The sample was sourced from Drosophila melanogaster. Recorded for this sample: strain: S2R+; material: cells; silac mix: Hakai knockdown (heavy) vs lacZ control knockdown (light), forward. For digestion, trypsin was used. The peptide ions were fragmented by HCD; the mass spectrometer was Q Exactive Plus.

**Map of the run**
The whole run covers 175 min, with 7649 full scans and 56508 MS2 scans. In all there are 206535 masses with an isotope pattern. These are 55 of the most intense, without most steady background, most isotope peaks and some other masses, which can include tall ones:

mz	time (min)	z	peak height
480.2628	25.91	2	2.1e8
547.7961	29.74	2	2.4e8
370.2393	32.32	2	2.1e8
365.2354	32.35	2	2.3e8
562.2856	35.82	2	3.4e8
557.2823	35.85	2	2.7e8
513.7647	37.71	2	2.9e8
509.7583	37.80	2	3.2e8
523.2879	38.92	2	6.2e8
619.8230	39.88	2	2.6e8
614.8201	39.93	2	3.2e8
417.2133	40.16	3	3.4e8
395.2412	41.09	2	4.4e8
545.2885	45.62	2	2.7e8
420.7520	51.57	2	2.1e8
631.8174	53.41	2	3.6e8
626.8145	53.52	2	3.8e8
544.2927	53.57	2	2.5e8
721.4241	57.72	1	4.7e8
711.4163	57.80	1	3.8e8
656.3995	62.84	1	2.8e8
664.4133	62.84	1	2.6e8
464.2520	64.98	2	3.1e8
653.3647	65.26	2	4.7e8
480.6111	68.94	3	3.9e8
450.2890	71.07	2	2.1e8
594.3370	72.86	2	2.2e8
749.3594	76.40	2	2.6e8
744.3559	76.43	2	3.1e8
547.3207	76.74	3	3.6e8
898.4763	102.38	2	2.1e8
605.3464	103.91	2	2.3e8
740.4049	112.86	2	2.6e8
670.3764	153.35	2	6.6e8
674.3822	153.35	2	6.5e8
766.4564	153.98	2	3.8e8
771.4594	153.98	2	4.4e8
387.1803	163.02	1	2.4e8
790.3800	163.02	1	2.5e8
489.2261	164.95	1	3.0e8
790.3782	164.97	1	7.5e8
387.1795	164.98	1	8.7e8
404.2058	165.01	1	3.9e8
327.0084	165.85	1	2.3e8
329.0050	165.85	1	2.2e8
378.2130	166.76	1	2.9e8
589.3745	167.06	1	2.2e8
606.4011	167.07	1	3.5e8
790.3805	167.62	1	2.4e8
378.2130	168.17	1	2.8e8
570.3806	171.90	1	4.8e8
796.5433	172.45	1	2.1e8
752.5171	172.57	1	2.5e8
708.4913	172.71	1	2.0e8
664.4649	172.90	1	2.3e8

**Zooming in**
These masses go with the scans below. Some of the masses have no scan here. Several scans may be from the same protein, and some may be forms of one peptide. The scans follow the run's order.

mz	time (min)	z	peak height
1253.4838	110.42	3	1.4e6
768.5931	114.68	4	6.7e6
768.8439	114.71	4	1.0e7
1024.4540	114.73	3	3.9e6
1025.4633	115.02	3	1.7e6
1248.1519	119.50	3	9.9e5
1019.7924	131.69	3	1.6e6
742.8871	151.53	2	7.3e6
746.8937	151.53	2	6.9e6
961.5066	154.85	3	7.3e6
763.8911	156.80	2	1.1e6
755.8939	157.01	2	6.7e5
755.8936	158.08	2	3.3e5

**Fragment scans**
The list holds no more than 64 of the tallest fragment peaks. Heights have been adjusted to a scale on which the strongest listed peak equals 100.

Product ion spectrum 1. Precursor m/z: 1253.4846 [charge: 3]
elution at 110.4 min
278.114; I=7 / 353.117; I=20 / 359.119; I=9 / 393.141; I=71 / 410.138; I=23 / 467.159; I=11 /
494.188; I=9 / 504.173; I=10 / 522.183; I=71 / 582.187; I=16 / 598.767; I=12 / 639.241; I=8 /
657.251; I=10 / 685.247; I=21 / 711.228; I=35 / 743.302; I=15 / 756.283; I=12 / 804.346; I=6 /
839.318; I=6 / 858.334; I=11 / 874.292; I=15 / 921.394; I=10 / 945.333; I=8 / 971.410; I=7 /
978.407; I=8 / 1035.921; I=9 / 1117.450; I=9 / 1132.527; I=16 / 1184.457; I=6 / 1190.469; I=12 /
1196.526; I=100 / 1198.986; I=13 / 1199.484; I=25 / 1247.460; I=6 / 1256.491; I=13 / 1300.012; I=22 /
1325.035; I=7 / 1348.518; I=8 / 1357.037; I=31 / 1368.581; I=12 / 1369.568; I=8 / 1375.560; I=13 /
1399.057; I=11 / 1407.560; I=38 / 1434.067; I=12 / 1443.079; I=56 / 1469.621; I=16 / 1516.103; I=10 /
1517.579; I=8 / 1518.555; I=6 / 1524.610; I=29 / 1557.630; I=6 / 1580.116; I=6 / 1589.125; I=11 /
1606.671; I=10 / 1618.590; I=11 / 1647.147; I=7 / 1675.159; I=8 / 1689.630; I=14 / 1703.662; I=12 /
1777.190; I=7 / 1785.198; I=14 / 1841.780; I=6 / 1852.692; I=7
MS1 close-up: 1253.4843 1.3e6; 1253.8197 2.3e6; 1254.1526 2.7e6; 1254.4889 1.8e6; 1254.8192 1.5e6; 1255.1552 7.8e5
Best match: [Acetyl]-M[Oxidation]YGGDEYATNSDYYDDYAHTGDPQLDM[Oxidation]EYER
Confidence: firm
Fragment ions:
278.114,internal-YGG
353.117,b2
359.119,internal-GGDE
393.141,internal-YGGD
410.138,b3
467.159,b4
582.187,b5
598.767,y9²⁺
711.228,b6
743.302,y5
858.334,y6
874.292,b7
945.333,b8
971.410,y7
978.407,y16²⁺
1035.921,y17²⁺
1117.450,y18²⁺
1132.527,y9-CH4SO
1190.469,y19-NH3²⁺
1196.526,y9
1198.986,y19²⁺
1199.484,y19²⁺+i
1247.460,b11
1256.491,y20²⁺
1300.012,y21²⁺
1325.035,y22-CH4SO²⁺
1348.518,y22-NH3²⁺
1357.037,y22²⁺
1368.581,y11
1375.560,y23-CH4SO²⁺
1399.057,y23-NH3²⁺
1407.560,y23²⁺
1434.067,y24-H2O²⁺
1443.079,y24²⁺
1469.621,y12
1516.103,y25-NH3²⁺
1524.610,y25²⁺
1580.116,y26-H2O²⁺
1589.125,y26²⁺
1606.671,y13
1675.159,y28²⁺
1703.662,y29²⁺
1785.198,y30²⁺

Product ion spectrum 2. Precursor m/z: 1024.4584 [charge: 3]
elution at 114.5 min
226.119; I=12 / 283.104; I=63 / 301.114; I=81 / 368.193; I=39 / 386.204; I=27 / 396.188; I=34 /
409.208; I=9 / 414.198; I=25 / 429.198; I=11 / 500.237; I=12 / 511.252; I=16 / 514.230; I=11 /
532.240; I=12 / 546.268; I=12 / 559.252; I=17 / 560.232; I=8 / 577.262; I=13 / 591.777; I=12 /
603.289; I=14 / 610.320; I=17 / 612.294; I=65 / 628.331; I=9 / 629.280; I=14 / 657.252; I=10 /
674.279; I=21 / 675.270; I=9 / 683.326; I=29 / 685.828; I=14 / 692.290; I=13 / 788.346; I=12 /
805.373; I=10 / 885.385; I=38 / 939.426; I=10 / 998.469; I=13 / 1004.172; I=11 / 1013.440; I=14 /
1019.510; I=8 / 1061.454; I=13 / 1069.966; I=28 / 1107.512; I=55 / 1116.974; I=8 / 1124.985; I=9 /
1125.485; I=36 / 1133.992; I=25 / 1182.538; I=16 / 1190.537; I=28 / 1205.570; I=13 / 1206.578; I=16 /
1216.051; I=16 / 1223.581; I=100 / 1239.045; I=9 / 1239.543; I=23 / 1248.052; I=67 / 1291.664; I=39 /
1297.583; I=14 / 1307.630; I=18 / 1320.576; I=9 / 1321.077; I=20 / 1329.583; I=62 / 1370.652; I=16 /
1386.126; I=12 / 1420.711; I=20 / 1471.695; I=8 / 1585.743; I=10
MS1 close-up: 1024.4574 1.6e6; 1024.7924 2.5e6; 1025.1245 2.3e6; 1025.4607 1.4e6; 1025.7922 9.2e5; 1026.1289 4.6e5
Best match: EGNLYDIQNM[Oxidation]YENTFPQISDHHFDK
Confidence: firm
Fragment ions:
226.119,internal-PQ
283.104,b3-H2O
301.114,b3
386.204,a4
396.188,b4-H2O
409.208,y3
414.198,b4
546.268,y4
559.252,b5-H2O
560.232,b5-NH3
577.262,b5
603.289,y10-H2O²⁺
612.294,y10²⁺
674.279,b6-H2O
683.326,y5
685.828,y11²⁺
692.290,b6
788.346,b7-NH3
805.373,b7
885.385,y7
939.426,y15²⁺
998.469,y8
1061.454,y17-NH3²⁺
1069.966,y17²⁺
1124.985,y18-H2O²⁺
1125.485,y18-NH3²⁺
1133.992,y18²⁺
1190.537,y19²⁺
1205.570,y10-H2O
1206.578,y10-H2O+i
1216.051,y20-CH4SO²⁺
1223.581,y10
1239.045,y20-H2O²⁺
1239.543,y20-NH3²⁺
1248.052,y20²⁺
1297.583,y21-CH4SO²⁺
1320.576,y21-H2O²⁺
1321.077,y21-NH3²⁺
1329.583,y21²⁺
1370.652,y11
1386.126,y22²⁺
1471.695,y12
1585.743,y13

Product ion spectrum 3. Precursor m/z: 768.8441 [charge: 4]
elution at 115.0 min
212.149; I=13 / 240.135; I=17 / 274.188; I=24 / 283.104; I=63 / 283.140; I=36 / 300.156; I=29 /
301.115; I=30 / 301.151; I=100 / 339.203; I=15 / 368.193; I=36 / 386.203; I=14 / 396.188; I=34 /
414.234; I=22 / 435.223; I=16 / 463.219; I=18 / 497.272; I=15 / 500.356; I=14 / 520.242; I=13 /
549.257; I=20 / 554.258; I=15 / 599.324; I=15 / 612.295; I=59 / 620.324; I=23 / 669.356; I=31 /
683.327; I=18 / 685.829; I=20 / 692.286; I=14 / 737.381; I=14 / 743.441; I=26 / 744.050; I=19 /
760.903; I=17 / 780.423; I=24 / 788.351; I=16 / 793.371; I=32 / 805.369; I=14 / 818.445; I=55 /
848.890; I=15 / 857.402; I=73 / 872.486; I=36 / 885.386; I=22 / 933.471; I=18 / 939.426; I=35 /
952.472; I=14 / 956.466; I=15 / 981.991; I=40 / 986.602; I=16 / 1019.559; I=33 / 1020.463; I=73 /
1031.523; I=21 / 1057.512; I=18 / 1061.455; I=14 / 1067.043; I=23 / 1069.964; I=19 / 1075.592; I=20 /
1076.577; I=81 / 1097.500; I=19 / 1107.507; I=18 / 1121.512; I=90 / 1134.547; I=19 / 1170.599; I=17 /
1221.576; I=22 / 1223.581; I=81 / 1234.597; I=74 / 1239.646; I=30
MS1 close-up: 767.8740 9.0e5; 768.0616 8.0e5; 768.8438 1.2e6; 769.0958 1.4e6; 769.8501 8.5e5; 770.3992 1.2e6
Best match: EGNLYDIQNM[Oxidation]YENTFPQISDHHFDK with an M+1 precursor
Confidence: good
Fragment ions:
283.104,b3-H2O
301.115,b3
339.203,internal-PQI
396.188,b4-H2O
520.242,internal-YDIQ
612.295,y10²⁺
683.327,y5
685.829,y11²⁺
692.286,b6
788.351,b7-NH3
793.371,y13²⁺
805.369,b7
848.890,y14-H2O²⁺
885.386,y7
939.426,y15²⁺
1061.455,y17-NH3²⁺
1069.964,y17²⁺
1223.581,y10

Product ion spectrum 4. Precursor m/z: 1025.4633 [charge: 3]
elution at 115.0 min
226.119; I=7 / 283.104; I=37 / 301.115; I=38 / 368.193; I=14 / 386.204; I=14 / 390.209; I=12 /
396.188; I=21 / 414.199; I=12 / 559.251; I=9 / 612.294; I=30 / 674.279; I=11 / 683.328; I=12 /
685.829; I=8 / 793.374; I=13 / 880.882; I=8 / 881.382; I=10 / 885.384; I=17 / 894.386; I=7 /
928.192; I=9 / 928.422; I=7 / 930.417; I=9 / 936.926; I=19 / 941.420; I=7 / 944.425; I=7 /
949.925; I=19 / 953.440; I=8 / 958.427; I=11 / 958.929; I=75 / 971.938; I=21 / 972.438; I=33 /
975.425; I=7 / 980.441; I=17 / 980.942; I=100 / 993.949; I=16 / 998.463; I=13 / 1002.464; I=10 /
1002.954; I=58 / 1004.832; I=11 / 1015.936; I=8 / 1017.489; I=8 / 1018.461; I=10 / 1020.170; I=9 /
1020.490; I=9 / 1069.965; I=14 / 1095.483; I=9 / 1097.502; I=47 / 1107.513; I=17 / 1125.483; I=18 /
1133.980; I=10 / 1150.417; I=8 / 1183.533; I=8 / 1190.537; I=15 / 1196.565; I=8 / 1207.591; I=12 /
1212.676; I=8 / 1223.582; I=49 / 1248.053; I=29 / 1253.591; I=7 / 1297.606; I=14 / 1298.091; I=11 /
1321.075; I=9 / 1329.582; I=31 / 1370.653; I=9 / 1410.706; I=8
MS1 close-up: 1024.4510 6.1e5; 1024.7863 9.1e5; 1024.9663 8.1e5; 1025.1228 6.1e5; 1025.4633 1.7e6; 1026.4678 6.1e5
Best match: EGNLYDIQNM[Oxidation]YENTFPQISDHHFDK with an M+3 precursor
Confidence: firm
Fragment ions:
283.104,b3-H2O
301.115,b3
386.204,a4
396.188,b4-H2O
414.199,b4
559.251,b5-H2O
612.294,y10²⁺
674.279,b6-H2O
683.328,y5
685.829,y11²⁺
793.374,y13²⁺
885.384,y7
930.417,y15-H2O²⁺
998.463,y8
1018.461,precursor-H2O³⁺
1069.965,y17²⁺
1125.483,y18-NH3²⁺
1190.537,y19²⁺
1223.582,y10
1248.053,y20²⁺
1321.075,y21-NH3²⁺
1329.582,y21²⁺
1370.653,y11

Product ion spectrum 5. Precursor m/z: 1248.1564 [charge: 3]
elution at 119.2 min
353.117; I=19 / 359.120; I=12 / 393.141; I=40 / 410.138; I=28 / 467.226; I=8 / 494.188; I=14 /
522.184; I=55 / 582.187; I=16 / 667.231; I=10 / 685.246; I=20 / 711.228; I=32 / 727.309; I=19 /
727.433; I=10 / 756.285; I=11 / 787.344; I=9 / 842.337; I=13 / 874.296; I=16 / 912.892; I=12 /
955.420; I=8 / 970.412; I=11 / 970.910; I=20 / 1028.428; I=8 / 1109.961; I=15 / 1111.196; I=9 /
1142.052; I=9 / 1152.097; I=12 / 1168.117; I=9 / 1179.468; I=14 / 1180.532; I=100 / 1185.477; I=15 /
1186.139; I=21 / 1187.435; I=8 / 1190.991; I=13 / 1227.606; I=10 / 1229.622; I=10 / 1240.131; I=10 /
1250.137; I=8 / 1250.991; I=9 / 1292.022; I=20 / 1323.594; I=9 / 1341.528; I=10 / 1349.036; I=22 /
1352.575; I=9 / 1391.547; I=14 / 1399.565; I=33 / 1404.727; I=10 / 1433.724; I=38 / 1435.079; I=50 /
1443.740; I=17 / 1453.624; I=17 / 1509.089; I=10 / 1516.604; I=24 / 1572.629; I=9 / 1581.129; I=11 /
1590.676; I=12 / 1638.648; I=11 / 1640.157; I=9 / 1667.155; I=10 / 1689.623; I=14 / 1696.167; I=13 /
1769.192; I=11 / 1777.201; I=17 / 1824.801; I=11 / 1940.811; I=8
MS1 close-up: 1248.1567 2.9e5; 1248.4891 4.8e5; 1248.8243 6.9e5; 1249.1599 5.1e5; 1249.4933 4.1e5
Relative to scan 1, this peptide measures about 15.98 Da lighter. Shared peaks include that scan's b2, b3, b5, b6 and b7. Shifted by that mass: that scan's y5 to 727.309, y6 to 842.337, y7 to 955.420, y9 to 1180.532, y11 to 1352.575.
Best match: [Acetyl]-M[Oxidation]YGGDEYATNSDYYDDYAHTGDPQLDMEYER
Confidence: firm
Fragment ions:
353.117,b2
359.120,internal-GGDE
393.141,internal-YGGD
410.138,b3
467.226,y3
582.187,b5
711.228,b6
727.309,y5
787.344,y13-NH3²⁺
842.337,y6
874.296,b7
912.892,y15²⁺
955.420,y7
970.412,y16²⁺
970.910,y16²⁺+i
1180.532,y9
1187.435,b20-NH3²⁺
1190.991,y19²⁺
1292.022,y21²⁺
1349.036,y22²⁺
1352.575,y11
1399.565,y23²⁺
1435.079,y24²⁺
1453.624,y12
1516.604,y25²⁺
1572.629,y26-NH3²⁺
1581.129,y26²⁺
1590.676,y13
1638.648,y27²⁺
1667.155,y28²⁺
1777.201,y30²⁺
1824.801,y15

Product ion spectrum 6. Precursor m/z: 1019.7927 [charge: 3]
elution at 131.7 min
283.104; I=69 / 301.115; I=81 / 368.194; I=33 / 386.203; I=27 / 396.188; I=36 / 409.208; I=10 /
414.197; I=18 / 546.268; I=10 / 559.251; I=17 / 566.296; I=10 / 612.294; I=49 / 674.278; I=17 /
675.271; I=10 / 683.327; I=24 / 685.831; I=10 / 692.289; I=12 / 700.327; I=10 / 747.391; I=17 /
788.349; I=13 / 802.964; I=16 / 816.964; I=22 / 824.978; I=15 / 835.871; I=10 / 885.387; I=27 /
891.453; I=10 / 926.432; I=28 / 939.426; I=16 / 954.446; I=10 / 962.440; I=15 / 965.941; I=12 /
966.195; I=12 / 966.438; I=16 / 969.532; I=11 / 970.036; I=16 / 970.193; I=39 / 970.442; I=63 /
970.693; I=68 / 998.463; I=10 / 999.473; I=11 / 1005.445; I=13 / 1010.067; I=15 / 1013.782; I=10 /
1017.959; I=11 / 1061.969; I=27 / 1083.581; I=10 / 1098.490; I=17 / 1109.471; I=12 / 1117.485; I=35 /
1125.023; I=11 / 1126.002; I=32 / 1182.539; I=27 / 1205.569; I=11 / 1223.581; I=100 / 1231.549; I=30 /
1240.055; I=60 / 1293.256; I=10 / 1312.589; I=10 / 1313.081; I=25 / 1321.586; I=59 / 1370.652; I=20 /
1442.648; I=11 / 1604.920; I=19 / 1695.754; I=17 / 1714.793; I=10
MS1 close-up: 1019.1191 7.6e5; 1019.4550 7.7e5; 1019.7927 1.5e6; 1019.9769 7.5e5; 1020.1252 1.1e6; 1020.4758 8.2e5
Best match: EGNLYDIQNMYENTFPQISDHHFDK with an M+2 precursor
Confidence: firm
Fragment ions:
283.104,b3-H2O
301.115,b3
386.203,a4
396.188,b4-H2O
409.208,y3
414.197,b4
546.268,y4
559.251,b5-H2O
612.294,y10²⁺
674.278,b6-H2O
683.327,y5
685.831,y11²⁺
692.289,b6
788.349,b7-NH3
885.387,y7
939.426,y15²⁺
998.463,y8
999.473,y8+i
1061.969,y17²⁺
1117.485,y18-NH3²⁺
1126.002,y18²⁺
1182.539,y19²⁺
1205.569,y10-H2O
1223.581,y10
1231.549,y20-NH3²⁺
1240.055,y20²⁺
1312.589,y21-H2O²⁺
1313.081,y21-NH3²⁺
1321.586,y21²⁺
1370.652,y11
1714.793,y14

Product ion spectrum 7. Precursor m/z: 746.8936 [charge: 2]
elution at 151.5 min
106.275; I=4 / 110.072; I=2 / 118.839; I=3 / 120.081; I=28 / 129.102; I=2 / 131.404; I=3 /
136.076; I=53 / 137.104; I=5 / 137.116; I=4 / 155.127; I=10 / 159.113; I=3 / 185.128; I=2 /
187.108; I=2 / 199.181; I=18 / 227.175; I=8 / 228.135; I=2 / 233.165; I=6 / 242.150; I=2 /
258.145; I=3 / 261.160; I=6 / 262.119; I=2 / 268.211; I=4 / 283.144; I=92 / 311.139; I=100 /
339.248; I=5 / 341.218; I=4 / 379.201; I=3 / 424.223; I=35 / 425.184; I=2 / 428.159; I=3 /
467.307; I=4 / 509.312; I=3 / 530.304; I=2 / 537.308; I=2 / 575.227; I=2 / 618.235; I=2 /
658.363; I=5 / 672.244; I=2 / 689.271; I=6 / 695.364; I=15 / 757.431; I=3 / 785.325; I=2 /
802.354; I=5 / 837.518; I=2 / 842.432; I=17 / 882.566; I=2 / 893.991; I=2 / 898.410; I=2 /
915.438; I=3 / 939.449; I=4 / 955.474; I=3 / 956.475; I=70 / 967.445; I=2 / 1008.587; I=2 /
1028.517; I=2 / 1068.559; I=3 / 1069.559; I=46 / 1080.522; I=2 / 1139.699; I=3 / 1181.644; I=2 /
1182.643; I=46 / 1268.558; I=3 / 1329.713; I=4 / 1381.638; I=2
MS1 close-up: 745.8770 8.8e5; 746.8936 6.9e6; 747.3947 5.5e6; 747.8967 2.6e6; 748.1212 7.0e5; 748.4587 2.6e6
Best match: YFLINFC[Nethylmaleimide]QAIK[Label:13C(6)15N(2)]
Confidence: firm
Fragment ions:
120.081,imm. F
136.076,imm. Y
137.116,y1-H2O
155.127,y1
185.128,internal-AI
199.181,internal-LI-CO
227.175,internal-LI
228.135,internal-IN
233.165,internal-FL-CO
261.160,internal-FL
262.119,internal-NF
268.211,y2
283.144,a2
311.139,b2
339.248,y3
341.218,internal-LIN
424.223,b3
428.159,internal-C[Nethylmaleimide]QA
467.307,y4
509.312,a4
537.308,b4
575.227,internal-FC[Nethylmaleimide]QA
618.235,internal-NFC[Nethylmaleimide]Q
695.364,y5
842.432,y6
939.449,y7-NH3
956.475,y7
1069.559,y8
1182.643,y9
1329.713,y10

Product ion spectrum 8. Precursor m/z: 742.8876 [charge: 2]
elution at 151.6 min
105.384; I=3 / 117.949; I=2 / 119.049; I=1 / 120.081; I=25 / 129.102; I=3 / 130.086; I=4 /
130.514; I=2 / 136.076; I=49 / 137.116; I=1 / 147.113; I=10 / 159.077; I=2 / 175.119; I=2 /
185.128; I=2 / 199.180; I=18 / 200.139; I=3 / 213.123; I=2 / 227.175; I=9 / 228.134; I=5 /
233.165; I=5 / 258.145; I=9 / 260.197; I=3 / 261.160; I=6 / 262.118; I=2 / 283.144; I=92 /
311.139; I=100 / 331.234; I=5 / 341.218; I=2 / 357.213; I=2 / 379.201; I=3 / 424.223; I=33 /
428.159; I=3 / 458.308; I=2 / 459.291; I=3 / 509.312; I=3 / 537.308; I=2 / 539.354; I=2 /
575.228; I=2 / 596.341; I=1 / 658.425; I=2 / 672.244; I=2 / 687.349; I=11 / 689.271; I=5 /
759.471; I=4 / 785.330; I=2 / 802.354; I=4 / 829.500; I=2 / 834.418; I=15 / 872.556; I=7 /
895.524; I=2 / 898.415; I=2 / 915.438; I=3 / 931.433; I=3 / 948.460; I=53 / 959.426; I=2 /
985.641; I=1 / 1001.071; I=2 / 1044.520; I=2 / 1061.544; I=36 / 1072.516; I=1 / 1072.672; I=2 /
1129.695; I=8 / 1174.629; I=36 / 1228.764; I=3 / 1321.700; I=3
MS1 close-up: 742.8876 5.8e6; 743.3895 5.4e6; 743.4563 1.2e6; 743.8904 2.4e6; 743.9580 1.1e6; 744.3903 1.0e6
Relative to scan 7, the neutral mass is about 8.01 Da lighter. The peaks in common include that scan's b2, b3 and b4. Shifted by that mass: that scan's y1 to 147.113, y2 to 260.197, y3 to 331.234, y4 to 459.291, y5 to 687.349.
Best match: YFLINFC[Nethylmaleimide]QAIK
Confidence: firm
Fragment ions:
120.081,imm. F
129.102,y1-H2O
130.086,y1-NH3
136.076,imm. Y
147.113,y1
185.128,internal-AI
199.180,internal-LI-CO
200.139,internal-IN-CO
227.175,internal-LI
228.134,internal-IN
233.165,internal-FL-CO
260.197,y2
261.160,internal-FL
262.118,internal-NF
283.144,a2
311.139,b2
331.234,y3
341.218,internal-LIN
424.223,b3
428.159,internal-C[Nethylmaleimide]QA
459.291,y4
509.312,a4
537.308,b4
575.228,internal-FC[Nethylmaleimide]QA
687.349,y5
834.418,y6
931.433,y7-NH3
948.460,y7
1044.520,y8-NH3
1061.544,y8
1174.629,y9
1321.700,y10

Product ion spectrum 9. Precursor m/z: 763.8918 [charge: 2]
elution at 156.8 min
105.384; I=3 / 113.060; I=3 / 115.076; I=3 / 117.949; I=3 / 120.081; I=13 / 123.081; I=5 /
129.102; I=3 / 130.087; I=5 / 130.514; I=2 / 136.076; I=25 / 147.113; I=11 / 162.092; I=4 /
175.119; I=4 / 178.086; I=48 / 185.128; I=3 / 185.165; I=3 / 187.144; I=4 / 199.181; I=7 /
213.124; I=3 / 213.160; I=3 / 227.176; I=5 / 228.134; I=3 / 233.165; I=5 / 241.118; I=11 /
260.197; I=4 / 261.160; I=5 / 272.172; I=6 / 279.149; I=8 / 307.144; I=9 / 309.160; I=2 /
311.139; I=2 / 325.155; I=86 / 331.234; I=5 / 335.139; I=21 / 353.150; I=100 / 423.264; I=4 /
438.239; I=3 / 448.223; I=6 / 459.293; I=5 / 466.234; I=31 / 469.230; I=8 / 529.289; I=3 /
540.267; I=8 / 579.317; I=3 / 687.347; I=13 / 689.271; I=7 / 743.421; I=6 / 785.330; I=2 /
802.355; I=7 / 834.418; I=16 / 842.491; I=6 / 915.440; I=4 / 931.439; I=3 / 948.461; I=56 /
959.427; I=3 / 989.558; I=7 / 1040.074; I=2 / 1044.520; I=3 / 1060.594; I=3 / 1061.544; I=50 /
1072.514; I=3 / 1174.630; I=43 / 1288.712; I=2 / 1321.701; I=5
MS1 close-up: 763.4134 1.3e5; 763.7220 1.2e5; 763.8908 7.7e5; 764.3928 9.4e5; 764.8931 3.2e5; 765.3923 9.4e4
Relative to scan 8, the neutral mass is about 42.01 Da heavier. Shared peaks include that scan's y3, y4, y5, y6, y7, y8, y9 and y10. Moved by the same mass: that scan's b2 to 353.150, b3 to 466.234, b4 to 579.317.
Best match: [Acetyl]-YFLINFC[Nethylmaleimide]QAIK
Confidence: fair
Fragment ions:
120.081,imm. F
129.102,y1-H2O
130.087,y1-NH3
136.076,imm. Y
147.113,y1
178.086,a1
185.128,internal-AI
199.181,internal-LI-CO
227.176,internal-LI
228.134,internal-IN
233.165,internal-FL-CO
260.197,y2
261.160,internal-FL
325.155,a2
331.234,y3
335.139,b2-H2O
353.150,b2
438.239,a3
448.223,b3-H2O
459.293,y4
466.234,b3
579.317,b4
687.347,y5
834.418,y6
931.439,y7-NH3
948.461,y7
1044.520,y8-NH3
1061.544,y8
1174.630,y9
1321.701,y10

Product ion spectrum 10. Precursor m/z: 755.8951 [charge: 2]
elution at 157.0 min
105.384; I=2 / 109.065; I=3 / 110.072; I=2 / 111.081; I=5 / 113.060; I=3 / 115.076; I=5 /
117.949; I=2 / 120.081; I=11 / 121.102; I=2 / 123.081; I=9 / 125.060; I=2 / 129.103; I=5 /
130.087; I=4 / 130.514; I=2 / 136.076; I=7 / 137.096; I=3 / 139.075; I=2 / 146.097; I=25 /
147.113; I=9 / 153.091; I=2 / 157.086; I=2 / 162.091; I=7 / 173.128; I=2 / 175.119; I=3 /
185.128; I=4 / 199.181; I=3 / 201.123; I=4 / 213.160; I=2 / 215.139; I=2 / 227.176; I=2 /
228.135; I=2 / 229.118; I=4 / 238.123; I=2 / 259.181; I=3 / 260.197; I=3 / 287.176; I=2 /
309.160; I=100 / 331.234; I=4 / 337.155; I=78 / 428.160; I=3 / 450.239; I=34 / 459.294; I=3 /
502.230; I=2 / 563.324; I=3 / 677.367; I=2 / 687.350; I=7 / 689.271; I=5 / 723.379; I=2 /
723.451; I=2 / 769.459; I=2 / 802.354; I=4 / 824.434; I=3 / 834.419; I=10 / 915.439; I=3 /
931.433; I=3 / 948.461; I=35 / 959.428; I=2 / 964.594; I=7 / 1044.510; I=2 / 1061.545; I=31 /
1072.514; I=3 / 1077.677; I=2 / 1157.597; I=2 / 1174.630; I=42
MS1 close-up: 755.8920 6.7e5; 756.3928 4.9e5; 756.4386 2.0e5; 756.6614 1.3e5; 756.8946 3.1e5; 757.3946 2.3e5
Compared with scan 8, the neutral mass is about 26.01 Da heavier. The peaks in common include scan 8's y2, y3, y4, y5, y6, y7, y8 and y9. Moved by the same mass: scan 8's b2 to 337.155, b3 to 450.239, b4 to 563.324.
Best match: [Delta:H(2)C(2)]-YFLINFC[Nethylmaleimide]QAIK
Confidence: fair
Fragment ions:
120.081,imm. F
129.103,y1-H2O
130.087,y1-NH3
136.076,imm. Y
147.113,y1
162.091,a1
185.128,internal-AI
199.181,internal-LI-CO
227.176,internal-LI
228.135,internal-IN
260.197,y2
309.160,a2
331.234,y3
337.155,b2
428.160,internal-C[Nethylmaleimide]QA
450.239,b3
459.294,y4
563.324,b4
677.367,b5
687.350,y5
824.434,b6
834.419,y6
931.433,y7-NH3
948.461,y7
1044.510,y8-NH3
1061.545,y8
1157.597,y9-NH3
1174.630,y9

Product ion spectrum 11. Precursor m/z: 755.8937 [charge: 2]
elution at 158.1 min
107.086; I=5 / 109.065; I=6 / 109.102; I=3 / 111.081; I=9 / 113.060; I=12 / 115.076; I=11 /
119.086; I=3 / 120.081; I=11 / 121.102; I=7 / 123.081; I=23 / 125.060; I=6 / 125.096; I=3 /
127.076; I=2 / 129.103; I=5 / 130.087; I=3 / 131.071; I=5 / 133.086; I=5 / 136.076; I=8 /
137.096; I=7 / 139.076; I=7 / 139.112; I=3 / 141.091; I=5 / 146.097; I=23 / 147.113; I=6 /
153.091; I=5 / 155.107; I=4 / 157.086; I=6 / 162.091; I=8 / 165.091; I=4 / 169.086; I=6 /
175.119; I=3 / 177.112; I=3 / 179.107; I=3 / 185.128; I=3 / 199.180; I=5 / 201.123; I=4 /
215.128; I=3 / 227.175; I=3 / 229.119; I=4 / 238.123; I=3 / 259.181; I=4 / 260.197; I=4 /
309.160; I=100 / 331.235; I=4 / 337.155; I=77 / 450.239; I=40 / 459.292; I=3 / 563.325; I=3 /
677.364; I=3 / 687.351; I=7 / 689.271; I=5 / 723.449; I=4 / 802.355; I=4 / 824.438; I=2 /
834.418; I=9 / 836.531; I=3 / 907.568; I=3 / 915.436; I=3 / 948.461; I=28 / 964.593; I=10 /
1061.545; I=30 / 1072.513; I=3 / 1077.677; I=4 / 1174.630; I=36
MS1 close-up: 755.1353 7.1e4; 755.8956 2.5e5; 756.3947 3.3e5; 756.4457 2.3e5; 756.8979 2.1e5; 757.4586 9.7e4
Against scan 8, the neutral mass is about 26.01 Da heavier. The peaks in common include that scan's y2, y3, y4, y5, y6, y7, y8 and y9. Shifted by that mass: scan 8's b2 to 337.155, b3 to 450.239, b4 to 563.325.
Best match: [Delta:H(2)C(2)]-YFLINFC[Nethylmaleimide]QAIK
Confidence: good
Fragment ions:
120.081,imm. F
129.103,y1-H2O
130.087,y1-NH3
136.076,imm. Y
147.113,y1
162.091,a1
185.128,internal-AI
199.180,internal-LI-CO
227.175,internal-LI
260.197,y2
309.160,a2
331.235,y3
337.155,b2
450.239,b3
459.292,y4
563.325,b4
677.364,b5
687.351,y5
824.438,b6
834.418,y6
948.461,y7
1061.545,y8
1174.630,y9

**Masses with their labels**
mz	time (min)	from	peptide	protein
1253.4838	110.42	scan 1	[Acetyl]-M[Oxidation]YGGDEYATNSDYYDDYAHTGDPQLDM[Oxidation]EYER	eIF3l
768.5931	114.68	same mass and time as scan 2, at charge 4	EGNLYDIQNM[Oxidation]YENTFPQISDHHFDK	eIF3l
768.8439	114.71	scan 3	EGNLYDIQNM[Oxidation]YENTFPQISDHHFDK with an M+1 precursor	eIF3l
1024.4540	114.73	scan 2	EGNLYDIQNM[Oxidation]YENTFPQISDHHFDK	eIF3l
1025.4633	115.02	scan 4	EGNLYDIQNM[Oxidation]YENTFPQISDHHFDK with an M+3 precursor	eIF3l
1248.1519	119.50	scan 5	[Acetyl]-M[Oxidation]YGGDEYATNSDYYDDYAHTGDPQLDMEYER	eIF3l
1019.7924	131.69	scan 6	EGNLYDIQNMYENTFPQISDHHFDK with an M+2 precursor	eIF3l
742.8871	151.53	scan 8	YFLINFC[Nethylmaleimide]QAIK	eIF3l
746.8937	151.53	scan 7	YFLINFC[Nethylmaleimide]QAIK[Label:13C(6)15N(2)]	eIF3l
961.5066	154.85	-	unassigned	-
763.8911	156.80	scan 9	[Acetyl]-YFLINFC[Nethylmaleimide]QAIK (uncertain)	eIF3l, if the peptide is right
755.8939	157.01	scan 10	[Delta:H(2)C(2)]-YFLINFC[Nethylmaleimide]QAIK (uncertain)	eIF3l, if the peptide is right
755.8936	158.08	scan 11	[Delta:H(2)C(2)]-YFLINFC[Nethylmaleimide]QAIK	eIF3l

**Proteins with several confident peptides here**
- Scans 1, 2, 3, 4, 5, 6, 7, 8 and 11: 3 peptides of Eukaryotic translation initiation factor 3 subunit L (eIF3l, Q9VTU4). These scans cover residues 1-31 and 44-79 of its 539 residues. Scans 9 and 10 may belong here too.